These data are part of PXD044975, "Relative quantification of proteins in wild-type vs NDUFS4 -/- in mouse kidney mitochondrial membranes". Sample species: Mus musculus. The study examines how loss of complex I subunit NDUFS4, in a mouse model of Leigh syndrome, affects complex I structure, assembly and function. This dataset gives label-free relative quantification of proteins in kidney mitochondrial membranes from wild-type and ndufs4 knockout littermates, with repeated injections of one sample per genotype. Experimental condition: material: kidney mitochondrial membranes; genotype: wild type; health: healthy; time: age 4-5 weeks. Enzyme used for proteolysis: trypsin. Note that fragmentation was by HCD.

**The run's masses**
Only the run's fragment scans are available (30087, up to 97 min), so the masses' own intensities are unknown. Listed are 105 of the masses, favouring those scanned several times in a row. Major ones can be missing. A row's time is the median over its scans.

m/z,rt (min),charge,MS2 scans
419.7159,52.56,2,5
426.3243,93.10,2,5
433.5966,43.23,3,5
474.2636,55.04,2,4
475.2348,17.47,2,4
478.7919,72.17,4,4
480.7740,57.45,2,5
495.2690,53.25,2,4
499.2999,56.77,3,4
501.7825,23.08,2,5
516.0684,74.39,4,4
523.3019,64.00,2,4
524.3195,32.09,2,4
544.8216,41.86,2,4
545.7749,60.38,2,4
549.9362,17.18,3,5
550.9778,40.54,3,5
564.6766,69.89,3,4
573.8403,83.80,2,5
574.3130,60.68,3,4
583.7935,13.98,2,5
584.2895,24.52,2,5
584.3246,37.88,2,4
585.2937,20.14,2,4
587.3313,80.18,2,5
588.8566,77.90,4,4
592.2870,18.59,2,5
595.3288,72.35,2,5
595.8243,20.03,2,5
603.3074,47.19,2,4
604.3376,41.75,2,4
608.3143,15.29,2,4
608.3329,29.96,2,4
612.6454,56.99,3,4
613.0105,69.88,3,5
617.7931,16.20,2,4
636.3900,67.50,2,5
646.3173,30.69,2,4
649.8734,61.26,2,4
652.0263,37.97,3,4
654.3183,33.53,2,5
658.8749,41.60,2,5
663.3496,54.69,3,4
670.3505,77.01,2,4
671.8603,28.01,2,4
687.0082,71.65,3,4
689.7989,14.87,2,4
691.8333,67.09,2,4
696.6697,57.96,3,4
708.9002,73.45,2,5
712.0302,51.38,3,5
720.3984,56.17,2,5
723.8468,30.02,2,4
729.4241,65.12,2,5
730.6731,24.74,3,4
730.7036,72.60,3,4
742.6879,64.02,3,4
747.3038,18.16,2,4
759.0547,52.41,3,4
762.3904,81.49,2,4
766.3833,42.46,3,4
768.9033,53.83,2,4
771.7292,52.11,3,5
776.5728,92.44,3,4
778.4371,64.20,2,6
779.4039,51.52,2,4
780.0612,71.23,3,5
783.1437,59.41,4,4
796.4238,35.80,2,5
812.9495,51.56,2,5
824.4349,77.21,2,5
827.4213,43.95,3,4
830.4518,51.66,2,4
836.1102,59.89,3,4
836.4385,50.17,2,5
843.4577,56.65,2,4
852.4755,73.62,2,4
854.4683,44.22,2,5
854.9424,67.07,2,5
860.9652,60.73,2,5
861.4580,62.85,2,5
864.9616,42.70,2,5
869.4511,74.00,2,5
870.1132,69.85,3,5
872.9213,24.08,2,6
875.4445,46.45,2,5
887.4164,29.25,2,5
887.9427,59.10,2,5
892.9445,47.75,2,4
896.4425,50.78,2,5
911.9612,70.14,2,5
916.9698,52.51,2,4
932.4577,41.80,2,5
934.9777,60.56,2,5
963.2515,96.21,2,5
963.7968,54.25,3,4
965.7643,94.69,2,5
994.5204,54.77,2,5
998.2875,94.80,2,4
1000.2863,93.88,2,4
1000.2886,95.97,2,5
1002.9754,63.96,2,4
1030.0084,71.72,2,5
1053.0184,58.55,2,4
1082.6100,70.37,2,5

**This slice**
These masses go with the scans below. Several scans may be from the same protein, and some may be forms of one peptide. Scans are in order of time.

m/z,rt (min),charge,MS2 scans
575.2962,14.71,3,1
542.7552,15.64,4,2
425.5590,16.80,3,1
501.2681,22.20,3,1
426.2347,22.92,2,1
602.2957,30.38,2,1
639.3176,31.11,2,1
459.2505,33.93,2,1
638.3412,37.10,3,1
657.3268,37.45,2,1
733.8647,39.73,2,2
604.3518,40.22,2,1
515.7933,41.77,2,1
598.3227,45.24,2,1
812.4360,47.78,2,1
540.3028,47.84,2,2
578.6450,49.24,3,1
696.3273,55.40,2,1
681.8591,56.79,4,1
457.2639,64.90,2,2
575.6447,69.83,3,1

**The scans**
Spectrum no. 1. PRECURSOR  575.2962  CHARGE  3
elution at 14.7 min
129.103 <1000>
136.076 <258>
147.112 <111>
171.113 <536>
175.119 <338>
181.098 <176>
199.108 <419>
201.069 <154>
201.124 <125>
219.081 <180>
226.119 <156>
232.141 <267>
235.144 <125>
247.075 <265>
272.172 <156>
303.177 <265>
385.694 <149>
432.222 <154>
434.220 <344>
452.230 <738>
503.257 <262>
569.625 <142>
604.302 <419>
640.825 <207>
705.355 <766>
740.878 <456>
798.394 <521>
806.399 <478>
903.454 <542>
Plausible peptides:
#1 KDTVEESARPHLEGR [good, 90%]
Labelled peaks:
y1: 175.119
y3++: 181.098
b2-H2O: 226.119
y2: 232.141
precursor-NH3+++: 569.625
y11++: 640.825
y13++: 740.878
y14++: 798.394

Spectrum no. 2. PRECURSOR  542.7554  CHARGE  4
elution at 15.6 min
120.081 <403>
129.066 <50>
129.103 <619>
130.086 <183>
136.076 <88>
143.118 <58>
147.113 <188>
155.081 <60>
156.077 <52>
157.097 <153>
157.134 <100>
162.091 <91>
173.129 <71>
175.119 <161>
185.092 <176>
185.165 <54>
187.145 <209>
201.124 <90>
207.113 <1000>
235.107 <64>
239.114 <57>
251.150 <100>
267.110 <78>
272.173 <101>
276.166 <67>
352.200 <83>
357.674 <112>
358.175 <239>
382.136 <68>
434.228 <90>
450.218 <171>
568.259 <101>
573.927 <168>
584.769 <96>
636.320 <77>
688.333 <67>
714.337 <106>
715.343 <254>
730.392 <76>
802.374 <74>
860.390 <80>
Plausible peptides:
#1 SFTIHEDAVEGDHSGHSSKK [good, 90%]
Labelled peaks:
immonium F: 120.081
y1-H2O: 129.103
y1-NH3: 130.086
y1: 147.113
a2: 207.113
b2: 235.107
HE-CO internal: 239.114
IH internal: 251.150
HE internal: 267.110
TIH internal: 352.200
b6++: 358.175
HED internal: 382.136
y8++: 434.228
b16+++: 573.927
y11++: 584.769
b6: 715.343
y7: 730.392
y16++: 860.390

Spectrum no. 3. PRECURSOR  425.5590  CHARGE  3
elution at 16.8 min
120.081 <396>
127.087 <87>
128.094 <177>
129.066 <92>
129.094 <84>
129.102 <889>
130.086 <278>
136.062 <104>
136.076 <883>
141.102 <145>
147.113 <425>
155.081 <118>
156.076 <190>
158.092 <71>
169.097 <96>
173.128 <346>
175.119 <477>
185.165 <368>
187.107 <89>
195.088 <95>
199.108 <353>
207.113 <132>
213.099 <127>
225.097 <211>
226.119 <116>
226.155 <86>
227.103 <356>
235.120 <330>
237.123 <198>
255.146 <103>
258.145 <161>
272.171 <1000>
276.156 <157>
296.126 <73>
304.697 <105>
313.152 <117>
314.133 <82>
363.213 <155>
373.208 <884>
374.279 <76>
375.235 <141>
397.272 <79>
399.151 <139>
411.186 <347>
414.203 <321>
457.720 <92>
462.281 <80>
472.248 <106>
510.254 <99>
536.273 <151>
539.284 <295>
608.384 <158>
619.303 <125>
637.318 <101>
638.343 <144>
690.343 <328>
Plausible peptides:
#1 KPPTDVTYPEK [firm, 99%]
Labelled peaks:
y1-H2O: 129.102
y1-NH3: 130.086
immonium Y: 136.076
y1: 147.113
y3++: 187.107
b2: 226.155
y2-H2O: 258.145
y2: 276.156
PTD-H2O internal: 296.126
PTD internal: 314.133
y3: 373.208
PPTD internal: 411.186
PPTDV internal: 510.254
y4: 536.273
b5: 539.284
y5-H2O: 619.303
y5: 637.318
b6: 638.343

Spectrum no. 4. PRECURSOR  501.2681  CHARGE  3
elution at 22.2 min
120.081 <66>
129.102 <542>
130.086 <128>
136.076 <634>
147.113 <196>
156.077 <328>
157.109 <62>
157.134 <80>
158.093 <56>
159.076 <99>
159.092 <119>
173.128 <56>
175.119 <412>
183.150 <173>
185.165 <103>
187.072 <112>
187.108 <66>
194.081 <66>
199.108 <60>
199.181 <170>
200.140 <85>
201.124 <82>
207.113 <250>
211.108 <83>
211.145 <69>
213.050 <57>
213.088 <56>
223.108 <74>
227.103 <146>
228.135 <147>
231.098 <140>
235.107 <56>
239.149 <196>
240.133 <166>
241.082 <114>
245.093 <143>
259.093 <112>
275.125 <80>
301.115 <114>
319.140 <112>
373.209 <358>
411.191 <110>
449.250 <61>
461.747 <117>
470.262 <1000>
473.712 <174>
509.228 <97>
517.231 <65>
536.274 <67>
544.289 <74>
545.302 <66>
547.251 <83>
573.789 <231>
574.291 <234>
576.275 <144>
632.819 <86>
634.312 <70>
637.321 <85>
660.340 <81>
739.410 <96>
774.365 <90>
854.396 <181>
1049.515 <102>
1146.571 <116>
Against scan 3, this peptide measures about 227.13 Da heavier. The peaks in common include scan 3's y1, y3, y3++, y4 and y5.
Plausible peptides:
#1 VQKPPTDVTYPEK [firm, 99%]
Labelled peaks:
y1-H2O: 129.102
y1-NH3: 130.086
immonium Y: 136.076
y1: 147.113
y3++: 187.108
a2: 200.140
b2-NH3: 211.108
b2: 228.135
y3: 373.209
PPTD internal: 411.191
y4: 536.274
y10++: 573.789
y10++ M+1: 574.291
y5: 637.321
y9: 1049.515
y10: 1146.571

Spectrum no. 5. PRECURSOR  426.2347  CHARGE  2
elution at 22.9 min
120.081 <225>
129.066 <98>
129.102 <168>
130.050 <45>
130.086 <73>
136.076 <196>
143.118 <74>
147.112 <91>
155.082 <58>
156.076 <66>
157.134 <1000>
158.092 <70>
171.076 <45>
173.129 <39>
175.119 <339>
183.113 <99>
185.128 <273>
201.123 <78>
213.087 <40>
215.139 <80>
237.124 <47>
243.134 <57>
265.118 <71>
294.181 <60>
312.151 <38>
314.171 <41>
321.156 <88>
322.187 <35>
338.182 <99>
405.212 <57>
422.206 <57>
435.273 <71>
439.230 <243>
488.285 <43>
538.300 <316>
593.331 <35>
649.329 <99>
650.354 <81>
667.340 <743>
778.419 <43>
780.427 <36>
Plausible peptides:
#1 AIESLYR [tentative, 50%]
#2 ALESLYR [tentative, 50%]
The sequence fits with Ile and with Leu.
Labelled peaks (first sequence):
immonium Y: 136.076
a2: 157.134
y1-NH3: 158.092
SL-CO internal: 173.129
y1: 175.119
SL-H2O internal: 183.113
b2: 185.128
SL internal: 201.123
IE-CO internal: 215.139
IE internal: 243.134
b3: 314.171
y2-NH3: 321.156
y2: 338.182
y4: 538.300
y5-H2O: 649.329
y5: 667.340
y6: 780.427

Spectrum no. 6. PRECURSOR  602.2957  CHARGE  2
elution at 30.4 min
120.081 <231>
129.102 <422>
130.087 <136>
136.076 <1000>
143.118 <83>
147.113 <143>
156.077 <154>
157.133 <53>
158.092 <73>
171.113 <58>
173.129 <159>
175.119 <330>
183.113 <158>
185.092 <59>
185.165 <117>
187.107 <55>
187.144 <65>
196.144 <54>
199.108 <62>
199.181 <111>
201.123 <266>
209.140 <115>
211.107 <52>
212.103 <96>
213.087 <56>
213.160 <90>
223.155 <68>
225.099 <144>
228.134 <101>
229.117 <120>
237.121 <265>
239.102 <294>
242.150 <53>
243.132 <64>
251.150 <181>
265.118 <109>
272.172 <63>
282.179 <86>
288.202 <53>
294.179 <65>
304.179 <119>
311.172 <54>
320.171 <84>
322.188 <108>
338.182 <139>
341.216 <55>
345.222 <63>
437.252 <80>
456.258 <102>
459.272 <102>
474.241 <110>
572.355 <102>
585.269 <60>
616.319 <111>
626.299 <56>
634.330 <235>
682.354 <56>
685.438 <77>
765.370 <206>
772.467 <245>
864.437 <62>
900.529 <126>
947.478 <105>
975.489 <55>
Plausible peptides:
#1 HLAPGGTMVTYG [firm, 99%]
Labelled peaks:
immonium Y: 136.076
PGG internal: 212.103
a2: 223.155
y2: 239.102
b2: 251.150
LAP internal: 282.179
b3-H2O: 304.179
b3: 322.188
b10-H2O++: 474.241
b7-H2O: 616.319
b7: 634.330
b8: 765.370
b9: 864.437
b10-H2O: 947.478

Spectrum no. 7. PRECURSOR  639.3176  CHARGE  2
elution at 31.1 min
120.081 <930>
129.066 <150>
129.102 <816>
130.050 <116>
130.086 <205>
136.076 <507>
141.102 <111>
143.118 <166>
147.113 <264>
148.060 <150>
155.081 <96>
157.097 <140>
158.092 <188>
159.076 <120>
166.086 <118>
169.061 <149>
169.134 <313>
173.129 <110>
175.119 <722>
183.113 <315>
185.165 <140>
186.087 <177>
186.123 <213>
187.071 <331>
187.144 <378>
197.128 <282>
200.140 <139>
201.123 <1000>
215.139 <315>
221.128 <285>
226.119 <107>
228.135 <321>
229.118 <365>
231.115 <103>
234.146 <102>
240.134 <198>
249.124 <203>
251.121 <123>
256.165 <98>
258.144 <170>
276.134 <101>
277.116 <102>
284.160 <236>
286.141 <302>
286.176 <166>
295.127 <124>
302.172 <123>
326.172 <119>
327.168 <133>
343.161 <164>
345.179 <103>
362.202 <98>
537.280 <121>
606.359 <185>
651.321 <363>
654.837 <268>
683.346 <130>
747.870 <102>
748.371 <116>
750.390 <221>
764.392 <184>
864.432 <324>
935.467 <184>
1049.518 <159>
Plausible peptides:
#1 DLNANVNSFQR [firm, 99%]
Labelled peaks:
immonium F: 120.081
y1-NH3: 158.092
y1: 175.119
a2: 201.123
b2: 229.118
b3: 343.161
y4: 537.280
y5: 651.321
y6: 750.390
y7: 864.432
y8: 935.467
y9: 1049.518

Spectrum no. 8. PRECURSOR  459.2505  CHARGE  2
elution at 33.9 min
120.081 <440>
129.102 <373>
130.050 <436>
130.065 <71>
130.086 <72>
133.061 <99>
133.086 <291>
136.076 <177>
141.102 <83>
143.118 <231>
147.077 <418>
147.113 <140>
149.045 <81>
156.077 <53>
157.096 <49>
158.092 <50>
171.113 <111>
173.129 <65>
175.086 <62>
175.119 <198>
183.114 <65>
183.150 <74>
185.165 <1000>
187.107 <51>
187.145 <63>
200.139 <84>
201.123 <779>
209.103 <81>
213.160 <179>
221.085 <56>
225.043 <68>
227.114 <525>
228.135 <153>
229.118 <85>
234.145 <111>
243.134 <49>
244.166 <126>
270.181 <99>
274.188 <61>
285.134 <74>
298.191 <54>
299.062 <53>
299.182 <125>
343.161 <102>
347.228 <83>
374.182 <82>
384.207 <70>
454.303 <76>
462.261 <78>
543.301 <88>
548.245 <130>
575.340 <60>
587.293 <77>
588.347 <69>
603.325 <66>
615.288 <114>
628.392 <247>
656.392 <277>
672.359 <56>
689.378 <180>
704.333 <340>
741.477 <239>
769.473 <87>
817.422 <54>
Plausible peptides:
#1 DLNLDLSK [good, 85%]
Labelled peaks:
y1-H2O: 129.102
y1-NH3: 130.086
y1: 147.113
a2: 201.123
b2: 229.118
y2: 234.145
b3: 343.161
y3: 347.228
y5: 575.340
y6-NH3: 672.359
y6: 689.378

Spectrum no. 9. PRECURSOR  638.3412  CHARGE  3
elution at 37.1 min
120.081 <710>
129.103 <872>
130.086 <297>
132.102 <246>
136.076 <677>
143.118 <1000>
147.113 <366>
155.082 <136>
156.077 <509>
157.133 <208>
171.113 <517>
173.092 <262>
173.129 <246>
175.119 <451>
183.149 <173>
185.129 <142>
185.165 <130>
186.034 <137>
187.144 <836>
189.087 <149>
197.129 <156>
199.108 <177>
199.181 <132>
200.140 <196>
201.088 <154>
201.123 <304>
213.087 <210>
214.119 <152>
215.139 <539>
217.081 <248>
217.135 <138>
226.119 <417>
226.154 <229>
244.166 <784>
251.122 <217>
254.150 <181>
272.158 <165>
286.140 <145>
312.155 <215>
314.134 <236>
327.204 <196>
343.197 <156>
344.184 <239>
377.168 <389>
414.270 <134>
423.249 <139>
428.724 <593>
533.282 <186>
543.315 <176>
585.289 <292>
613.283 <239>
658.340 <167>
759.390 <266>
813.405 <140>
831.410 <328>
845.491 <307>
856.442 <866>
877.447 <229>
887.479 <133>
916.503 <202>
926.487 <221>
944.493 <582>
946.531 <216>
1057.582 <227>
Plausible peptides:
#1 AVAGPHPGGSLLPTDEGLPK [firm, 99%]
Labelled peaks:
y1-H2O: 129.103
y1-NH3: 130.086
a2: 143.118
y1: 147.113
b2: 171.113
AGP internal: 226.119
y2-H2O: 226.154
y2: 244.166
y5++: 272.158
PTD internal: 314.134
b8++: 344.184
y4: 414.270
y8++: 428.724
b6: 533.282
y5: 543.315
PTDEGL internal: 613.283
y6: 658.340
y7: 759.390
b10-H2O: 813.405
b10: 831.410
y8: 856.442
a11: 916.503
b11-H2O: 926.487
b11: 944.493
b12: 1057.582

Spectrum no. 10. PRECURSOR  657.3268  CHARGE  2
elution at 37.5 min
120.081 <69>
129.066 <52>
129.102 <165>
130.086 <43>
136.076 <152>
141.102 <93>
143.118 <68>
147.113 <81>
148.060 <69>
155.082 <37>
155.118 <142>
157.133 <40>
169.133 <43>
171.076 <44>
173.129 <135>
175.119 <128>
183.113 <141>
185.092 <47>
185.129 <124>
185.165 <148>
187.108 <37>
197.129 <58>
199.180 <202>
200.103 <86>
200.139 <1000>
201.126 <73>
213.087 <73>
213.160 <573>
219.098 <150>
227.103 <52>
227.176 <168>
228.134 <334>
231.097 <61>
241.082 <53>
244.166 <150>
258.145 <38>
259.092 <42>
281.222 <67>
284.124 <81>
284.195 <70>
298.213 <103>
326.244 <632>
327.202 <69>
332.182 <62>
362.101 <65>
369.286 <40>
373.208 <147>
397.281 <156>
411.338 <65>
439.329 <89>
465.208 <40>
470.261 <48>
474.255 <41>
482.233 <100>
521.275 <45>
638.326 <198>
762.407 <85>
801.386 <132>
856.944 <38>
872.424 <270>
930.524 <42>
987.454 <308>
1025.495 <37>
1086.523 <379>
Plausible peptides:
#1 NIVDAYGVGSYR [firm, 99%]
Labelled peaks:
immonium Y: 136.076
y1: 175.119
a2: 200.139
b2: 228.134
b3: 327.202
y4-NH3: 465.208
y4: 482.233
y6: 638.326
y7: 801.386
y8: 872.424
y9: 987.454
y10: 1086.523

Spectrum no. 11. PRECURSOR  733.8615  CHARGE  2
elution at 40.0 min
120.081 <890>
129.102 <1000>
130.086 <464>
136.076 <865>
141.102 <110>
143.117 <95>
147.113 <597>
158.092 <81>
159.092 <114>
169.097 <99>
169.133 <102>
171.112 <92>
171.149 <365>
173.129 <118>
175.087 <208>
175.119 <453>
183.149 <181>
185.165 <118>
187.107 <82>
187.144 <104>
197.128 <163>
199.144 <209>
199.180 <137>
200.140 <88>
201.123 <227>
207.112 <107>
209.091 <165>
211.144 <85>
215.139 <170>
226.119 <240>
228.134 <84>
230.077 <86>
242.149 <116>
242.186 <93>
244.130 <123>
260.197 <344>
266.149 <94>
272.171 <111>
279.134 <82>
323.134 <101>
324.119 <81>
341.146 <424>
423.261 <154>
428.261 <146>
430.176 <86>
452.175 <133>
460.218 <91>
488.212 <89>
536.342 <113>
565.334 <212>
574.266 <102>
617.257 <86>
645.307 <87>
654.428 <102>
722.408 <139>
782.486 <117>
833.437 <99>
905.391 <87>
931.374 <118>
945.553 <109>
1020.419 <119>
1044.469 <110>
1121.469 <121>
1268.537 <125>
Plausible peptides:
#1 KN(-nh3)DFEQGELYLK [fair, 75%]
Labelled peaks:
immonium F: 120.081
y1-H2O: 129.102
y1-NH3: 130.086
immonium Y: 136.076
y1: 147.113
b2-NH3: 209.091
b2: 226.119
y2-H2O: 242.186
y2: 260.197
b3-H2O: 323.134
b3-NH3: 324.119
b3: 341.146
y3: 423.261
a4: 460.218
b4: 488.212
y4: 536.342
b5: 617.257
y6: 722.408
y7-NH3: 833.437
b8: 931.374
b9: 1044.469

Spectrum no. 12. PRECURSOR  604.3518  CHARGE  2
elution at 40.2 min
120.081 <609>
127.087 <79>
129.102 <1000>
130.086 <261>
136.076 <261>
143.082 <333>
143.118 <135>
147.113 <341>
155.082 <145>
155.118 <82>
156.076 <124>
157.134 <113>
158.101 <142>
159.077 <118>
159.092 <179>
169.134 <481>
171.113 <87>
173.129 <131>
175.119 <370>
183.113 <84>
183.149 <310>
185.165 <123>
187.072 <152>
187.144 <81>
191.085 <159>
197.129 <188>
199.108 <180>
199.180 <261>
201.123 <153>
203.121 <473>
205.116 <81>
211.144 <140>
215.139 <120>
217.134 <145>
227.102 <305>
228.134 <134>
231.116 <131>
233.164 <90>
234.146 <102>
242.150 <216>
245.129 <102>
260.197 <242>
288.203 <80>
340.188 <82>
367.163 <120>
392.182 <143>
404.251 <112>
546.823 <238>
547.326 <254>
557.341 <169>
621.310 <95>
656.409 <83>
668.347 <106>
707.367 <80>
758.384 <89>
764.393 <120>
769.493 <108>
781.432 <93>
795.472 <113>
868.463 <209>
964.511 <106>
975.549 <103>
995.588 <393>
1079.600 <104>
Plausible peptides:
#1 KSFLELTELK [good, 90%]
Labelled peaks:
immonium F: 120.081
y1-H2O: 129.102
y1-NH3: 130.086
y1: 147.113
b2-NH3: 199.108
y2: 260.197
y8-NH3: 975.549
y9: 1079.600

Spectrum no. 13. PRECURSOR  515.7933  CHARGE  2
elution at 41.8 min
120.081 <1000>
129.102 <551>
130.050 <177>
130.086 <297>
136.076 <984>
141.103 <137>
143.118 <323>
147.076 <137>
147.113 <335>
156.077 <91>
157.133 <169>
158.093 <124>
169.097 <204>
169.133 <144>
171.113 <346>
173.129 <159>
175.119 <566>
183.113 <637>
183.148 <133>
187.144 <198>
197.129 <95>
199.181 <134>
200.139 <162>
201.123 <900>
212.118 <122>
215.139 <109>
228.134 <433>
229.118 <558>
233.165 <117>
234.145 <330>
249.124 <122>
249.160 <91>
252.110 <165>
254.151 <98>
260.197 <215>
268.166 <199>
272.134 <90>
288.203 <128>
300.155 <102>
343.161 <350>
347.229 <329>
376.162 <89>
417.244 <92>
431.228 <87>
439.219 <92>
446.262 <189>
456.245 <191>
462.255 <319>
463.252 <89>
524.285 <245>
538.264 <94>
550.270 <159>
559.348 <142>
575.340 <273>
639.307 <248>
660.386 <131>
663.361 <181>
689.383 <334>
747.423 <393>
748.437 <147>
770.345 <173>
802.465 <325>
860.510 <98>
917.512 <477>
Against scan 8, the neutral mass is about 113.09 Da heavier. The peaks in common include that scan's y1, y2, y3, y5 and y6. Shifted by that mass: that scan's b3 to 456.245 (b4 here).
Plausible peptides:
#1 LDLNLDLSK [firm, 99%]
Labelled peaks:
y1-H2O: 129.102
y1-NH3: 130.086
y1: 147.113
a2: 201.123
b2: 229.118
y2: 234.145
DLN internal: 343.161
y3: 347.229
b4-NH3: 439.219
b4: 456.245
y4: 462.255
y5: 575.340
y6: 689.383
y7: 802.465

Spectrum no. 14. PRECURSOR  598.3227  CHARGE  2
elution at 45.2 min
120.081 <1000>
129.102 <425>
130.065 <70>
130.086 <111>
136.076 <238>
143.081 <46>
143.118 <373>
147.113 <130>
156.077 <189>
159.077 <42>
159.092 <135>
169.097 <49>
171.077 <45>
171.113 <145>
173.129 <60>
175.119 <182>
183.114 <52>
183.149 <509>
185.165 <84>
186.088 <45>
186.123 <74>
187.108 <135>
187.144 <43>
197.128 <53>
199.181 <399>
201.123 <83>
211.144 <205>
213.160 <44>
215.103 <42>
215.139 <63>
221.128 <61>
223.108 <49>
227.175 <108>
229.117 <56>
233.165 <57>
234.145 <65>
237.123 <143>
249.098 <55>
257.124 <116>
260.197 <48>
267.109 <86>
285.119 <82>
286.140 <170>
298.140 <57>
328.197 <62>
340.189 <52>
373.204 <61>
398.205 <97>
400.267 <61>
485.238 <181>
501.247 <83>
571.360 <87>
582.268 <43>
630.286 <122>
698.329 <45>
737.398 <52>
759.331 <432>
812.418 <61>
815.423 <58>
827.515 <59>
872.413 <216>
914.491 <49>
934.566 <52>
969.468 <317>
Plausible peptides:
#1 LLPLEEYYR [firm, 99%]
Labelled peaks:
immonium Y: 136.076
y1: 175.119
a2: 199.181
b2: 227.175
PLE internal: 340.189
y7++: 485.238
y3: 501.247
y4: 630.286
y5: 759.331
y6: 872.413
y7: 969.468

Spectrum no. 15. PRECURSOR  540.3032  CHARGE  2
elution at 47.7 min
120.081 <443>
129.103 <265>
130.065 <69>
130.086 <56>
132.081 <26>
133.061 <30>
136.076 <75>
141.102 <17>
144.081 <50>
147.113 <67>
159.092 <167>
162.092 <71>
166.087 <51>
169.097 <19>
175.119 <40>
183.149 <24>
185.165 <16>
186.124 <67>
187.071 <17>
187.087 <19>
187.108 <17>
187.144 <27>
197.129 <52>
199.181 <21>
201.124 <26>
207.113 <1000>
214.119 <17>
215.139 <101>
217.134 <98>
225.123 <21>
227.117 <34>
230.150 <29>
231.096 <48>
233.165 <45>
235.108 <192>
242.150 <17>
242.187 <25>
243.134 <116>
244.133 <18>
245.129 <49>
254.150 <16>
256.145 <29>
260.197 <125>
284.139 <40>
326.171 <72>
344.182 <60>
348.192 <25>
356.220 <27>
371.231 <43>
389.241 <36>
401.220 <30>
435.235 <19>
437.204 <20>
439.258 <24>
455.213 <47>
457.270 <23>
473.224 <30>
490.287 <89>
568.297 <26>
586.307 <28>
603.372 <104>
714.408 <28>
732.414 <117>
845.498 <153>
Plausible peptides:
#1 SFLELTELK [firm, 99%]
Labelled peaks:
immonium F: 120.081
y1-H2O: 129.103
y1-NH3: 130.086
y1: 147.113
LT-CO internal: 187.144
LT-H2O internal: 197.129
a2: 207.113
LT internal: 215.139
LE-H2O internal: 225.123
TE internal: 231.096
b2: 235.108
y2-H2O: 242.187
LE internal: 243.134
y2: 260.197
ELT-H2O internal: 326.171
ELT internal: 344.182
b3: 348.192
LEL internal: 356.220
y3-H2O: 371.231
y3: 389.241
LELT internal: 457.270
ELTE internal: 473.224
y4: 490.287
y5: 603.372
y6-H2O: 714.408
y6: 732.414
y7: 845.498

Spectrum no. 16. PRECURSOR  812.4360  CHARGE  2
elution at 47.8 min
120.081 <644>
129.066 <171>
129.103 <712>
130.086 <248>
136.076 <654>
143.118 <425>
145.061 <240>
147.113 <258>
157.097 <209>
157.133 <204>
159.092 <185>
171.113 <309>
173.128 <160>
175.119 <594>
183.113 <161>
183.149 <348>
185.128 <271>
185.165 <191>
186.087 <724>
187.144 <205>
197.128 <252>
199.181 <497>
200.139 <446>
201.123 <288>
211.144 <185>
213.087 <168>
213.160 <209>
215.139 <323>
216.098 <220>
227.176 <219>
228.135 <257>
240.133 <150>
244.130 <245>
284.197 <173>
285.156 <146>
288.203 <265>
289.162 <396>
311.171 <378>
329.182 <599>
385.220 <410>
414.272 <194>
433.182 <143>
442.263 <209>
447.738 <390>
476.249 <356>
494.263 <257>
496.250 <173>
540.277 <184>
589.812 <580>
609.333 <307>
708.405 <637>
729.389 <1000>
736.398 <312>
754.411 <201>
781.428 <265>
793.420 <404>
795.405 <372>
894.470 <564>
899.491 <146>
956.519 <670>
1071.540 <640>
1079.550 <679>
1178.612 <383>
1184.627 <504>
Plausible peptides:
#1 LPAVGGNEGVGQVIAVGS [good, 85%]
Labelled peaks:
y2-H2O: 145.061
a2: 183.149
b2: 211.144
y3-H2O: 244.130
b7: 609.333
b9: 795.405
b10: 894.470
b12: 1079.550
b13: 1178.612

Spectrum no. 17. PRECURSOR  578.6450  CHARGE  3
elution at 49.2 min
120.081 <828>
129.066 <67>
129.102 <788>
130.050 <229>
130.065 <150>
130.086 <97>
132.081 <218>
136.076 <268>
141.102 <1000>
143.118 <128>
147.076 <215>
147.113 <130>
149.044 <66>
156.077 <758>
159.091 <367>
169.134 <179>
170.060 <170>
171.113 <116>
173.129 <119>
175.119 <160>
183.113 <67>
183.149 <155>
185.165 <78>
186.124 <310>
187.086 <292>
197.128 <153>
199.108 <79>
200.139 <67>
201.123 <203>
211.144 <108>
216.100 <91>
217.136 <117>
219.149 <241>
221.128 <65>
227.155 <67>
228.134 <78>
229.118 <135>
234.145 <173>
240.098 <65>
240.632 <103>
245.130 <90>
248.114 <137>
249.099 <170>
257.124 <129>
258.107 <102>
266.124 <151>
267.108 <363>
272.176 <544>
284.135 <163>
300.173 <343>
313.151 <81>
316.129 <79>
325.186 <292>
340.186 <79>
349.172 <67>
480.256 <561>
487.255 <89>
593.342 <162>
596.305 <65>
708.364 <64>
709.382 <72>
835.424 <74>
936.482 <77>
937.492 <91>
Plausible peptides:
#1 LWEAGKLDLDLPVQH [firm, 98%]
Labelled peaks:
y1: 156.077
immonium W: 159.091
EAG-H2O internal: 240.098
y4++: 240.632
EAG internal: 258.107
y2-H2O: 266.124
y2-NH3: 267.108
a2: 272.176
y2: 284.135
b2: 300.173
PVQ internal: 325.186
y4: 480.256
y5: 593.342
y6: 708.364
y8: 936.482
y8 M+1: 937.492

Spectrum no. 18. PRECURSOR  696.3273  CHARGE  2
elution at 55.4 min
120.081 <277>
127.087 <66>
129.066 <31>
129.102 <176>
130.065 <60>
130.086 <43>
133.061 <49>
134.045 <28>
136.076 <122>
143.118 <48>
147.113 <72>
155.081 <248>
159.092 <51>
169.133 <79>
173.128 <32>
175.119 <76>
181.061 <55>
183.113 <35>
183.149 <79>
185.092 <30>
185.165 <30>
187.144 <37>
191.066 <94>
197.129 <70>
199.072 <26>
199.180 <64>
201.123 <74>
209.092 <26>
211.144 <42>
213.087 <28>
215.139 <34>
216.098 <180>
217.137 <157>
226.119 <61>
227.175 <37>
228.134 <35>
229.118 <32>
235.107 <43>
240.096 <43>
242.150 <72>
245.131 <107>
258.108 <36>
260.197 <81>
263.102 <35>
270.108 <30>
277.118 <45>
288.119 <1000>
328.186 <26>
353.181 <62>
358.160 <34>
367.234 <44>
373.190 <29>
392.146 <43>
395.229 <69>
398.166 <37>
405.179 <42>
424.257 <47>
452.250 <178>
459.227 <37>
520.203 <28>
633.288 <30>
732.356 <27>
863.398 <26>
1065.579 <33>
Plausible peptides:
#1 MLVDFEQLQPGD [firm, 99%]
Labelled peaks:
immonium F: 120.081
y1: 134.045
y2: 191.066
a2: 217.137
b2: 245.131
y3-H2O: 270.108
y3: 288.119
LVD internal: 328.186
DFE internal: 392.146
y4-H2O: 398.166
FEQ internal: 405.179
b4: 459.227
DFEQ internal: 520.203
b7: 863.398

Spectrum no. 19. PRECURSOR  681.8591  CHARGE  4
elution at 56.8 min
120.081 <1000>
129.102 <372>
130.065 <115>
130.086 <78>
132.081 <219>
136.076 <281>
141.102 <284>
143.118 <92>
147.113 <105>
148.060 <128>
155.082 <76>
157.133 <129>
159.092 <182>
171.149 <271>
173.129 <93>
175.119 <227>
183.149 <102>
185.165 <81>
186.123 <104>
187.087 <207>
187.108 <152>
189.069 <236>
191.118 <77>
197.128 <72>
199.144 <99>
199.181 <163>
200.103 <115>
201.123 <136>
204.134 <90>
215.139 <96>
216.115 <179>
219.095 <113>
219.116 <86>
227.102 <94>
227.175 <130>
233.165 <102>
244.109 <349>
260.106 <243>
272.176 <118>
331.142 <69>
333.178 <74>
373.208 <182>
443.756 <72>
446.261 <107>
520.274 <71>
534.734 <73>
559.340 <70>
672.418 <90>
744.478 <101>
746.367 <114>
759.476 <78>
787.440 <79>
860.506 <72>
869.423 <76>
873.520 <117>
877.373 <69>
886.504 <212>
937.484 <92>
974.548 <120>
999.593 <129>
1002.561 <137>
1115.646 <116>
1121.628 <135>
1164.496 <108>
Plausible peptides:
#1 LWEAGKLDLDLPVQHYVPEFPEK selected as M+1 [tentative, 55%]
Labelled peaks:
immonium F: 120.081
y1-H2O: 129.102
y1-NH3: 130.086
immonium Y: 136.076
y1: 147.113
immonium W: 159.092
y3++: 187.108
a2: 272.176
y3: 373.208
y4: 520.274
y6: 746.367

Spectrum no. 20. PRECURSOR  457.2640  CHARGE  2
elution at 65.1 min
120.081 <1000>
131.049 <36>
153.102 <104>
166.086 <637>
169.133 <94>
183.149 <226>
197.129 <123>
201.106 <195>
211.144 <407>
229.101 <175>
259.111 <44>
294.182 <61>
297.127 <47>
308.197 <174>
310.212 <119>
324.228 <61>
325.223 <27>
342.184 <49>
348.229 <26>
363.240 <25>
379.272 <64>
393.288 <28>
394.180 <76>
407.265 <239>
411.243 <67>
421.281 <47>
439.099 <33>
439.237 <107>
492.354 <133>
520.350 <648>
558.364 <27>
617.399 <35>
Plausible peptides:
#1 VFM(ox)IIFK [good, 85%]
Labelled peaks:
immonium F: 120.081
y2: 294.182
b3: 394.180
y3: 407.265
y4: 520.350

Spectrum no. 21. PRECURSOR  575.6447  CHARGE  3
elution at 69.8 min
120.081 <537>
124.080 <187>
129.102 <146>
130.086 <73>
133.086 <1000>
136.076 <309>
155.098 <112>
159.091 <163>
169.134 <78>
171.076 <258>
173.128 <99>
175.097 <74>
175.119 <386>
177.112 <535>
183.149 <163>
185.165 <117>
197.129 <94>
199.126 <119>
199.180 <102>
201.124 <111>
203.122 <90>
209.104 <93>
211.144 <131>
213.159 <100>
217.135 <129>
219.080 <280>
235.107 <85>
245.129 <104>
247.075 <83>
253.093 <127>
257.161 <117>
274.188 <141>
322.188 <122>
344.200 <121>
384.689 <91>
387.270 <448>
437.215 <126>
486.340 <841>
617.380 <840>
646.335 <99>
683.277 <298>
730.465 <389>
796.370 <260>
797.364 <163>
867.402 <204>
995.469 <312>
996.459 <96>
Plausible peptides:
#1 DMLAHDIAQLMVLVR [firm, 99%]
Labelled peaks:
y1: 175.119
VL-CO internal: 185.165
AH internal: 209.104
VL internal: 213.159
a2: 219.080
b2: 247.075
HD internal: 253.093
y2-NH3: 257.161
y2: 274.188
LAH internal: 322.188
LMV internal: 344.200
y3: 387.270
LAHD internal: 437.215
y4: 486.340
y5: 617.380
b6: 683.277
y6: 730.465
b7: 796.370
b8: 867.402
b9: 995.469

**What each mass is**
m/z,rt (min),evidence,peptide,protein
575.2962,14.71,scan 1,KDTVEESARPHLEGR,Ndufv3
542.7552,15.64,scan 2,SFTIHEDAVEGDHSGHSSKK,Atp6v0a4
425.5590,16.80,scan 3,KPPTDVTYPEK,Ndufv3
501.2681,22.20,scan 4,VQKPPTDVTYPEK,Ndufv3
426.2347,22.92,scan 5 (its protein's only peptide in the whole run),AIESLYR (I or L uncertain),Fry (or a close relative) (rests on one peptide)
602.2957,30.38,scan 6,HLAPGGTMVTYG,Mecr
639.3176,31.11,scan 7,DLNANVNSFQR,Atp6v0a4
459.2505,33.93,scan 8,DLNLDLSK,Ndufv3
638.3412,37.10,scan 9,AVAGPHPGGSLLPTDEGLPK,Ndufv3
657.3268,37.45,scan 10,NIVDAYGVGSYR,Atp6v0a4 (or a close relative)
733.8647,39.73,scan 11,KN(-nh3)DFEQGELYLK (uncertain),"Lactb, if the peptide is right"
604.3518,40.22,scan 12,KSFLELTELK,Atp6v0a4
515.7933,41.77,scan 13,LDLNLDLSK,Ndufv3
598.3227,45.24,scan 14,LLPLEEYYR,Ehd3
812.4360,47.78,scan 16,LPAVGGNEGVGQVIAVGS,Mecr
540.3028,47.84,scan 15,SFLELTELK,Atp6v0a4
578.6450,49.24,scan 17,LWEAGKLDLDLPVQH,Lactb
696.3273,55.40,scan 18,MLVDFEQLQPGD,Mecr
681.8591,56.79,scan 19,LWEAGKLDLDLPVQHYVPEFPEK selected as M+1 (uncertain),"Lactb, if the peptide is right"
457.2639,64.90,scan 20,VFM(ox)IIFK,Atp6v0a4
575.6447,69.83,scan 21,DMLAHDIAQLMVLVR,Ehd3

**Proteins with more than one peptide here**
- Scans 1, 3, 4, 8, 9 and 13: 6 peptides of NADH:ubiquinone oxidoreductase core subunit V3 (Ndufv3, Q3U422). These scans cover residues 95-114, 212-224, 384-398 and 445-453 of its 468 residues.
- Scans 2, 7, 10, 12, 15 and 20: 6 peptides of V-type proton ATPase 116 kDa subunit a 4 (Atp6v0a4, Q920R6). These scans cover residues 39-49, 119-128, 378-389, 591-597 and 673-692 of its 833 residues. 1 of the peptides could also come from a close relative.
- Scans 6, 16 and 18: 3 peptides of Enoyl-[acyl-carrier-protein] reductase, mitochondrial (Mecr, Q9DCS3). These scans cover residues 100-117, 174-185 and 275-286 of its 373 residues.
- Scans 14 and 21: 2 peptides of EH domain-containing protein 3 (Ehd3, Q9QXY6). These scans cover residues 33-41 and 384-398 of its 535 residues.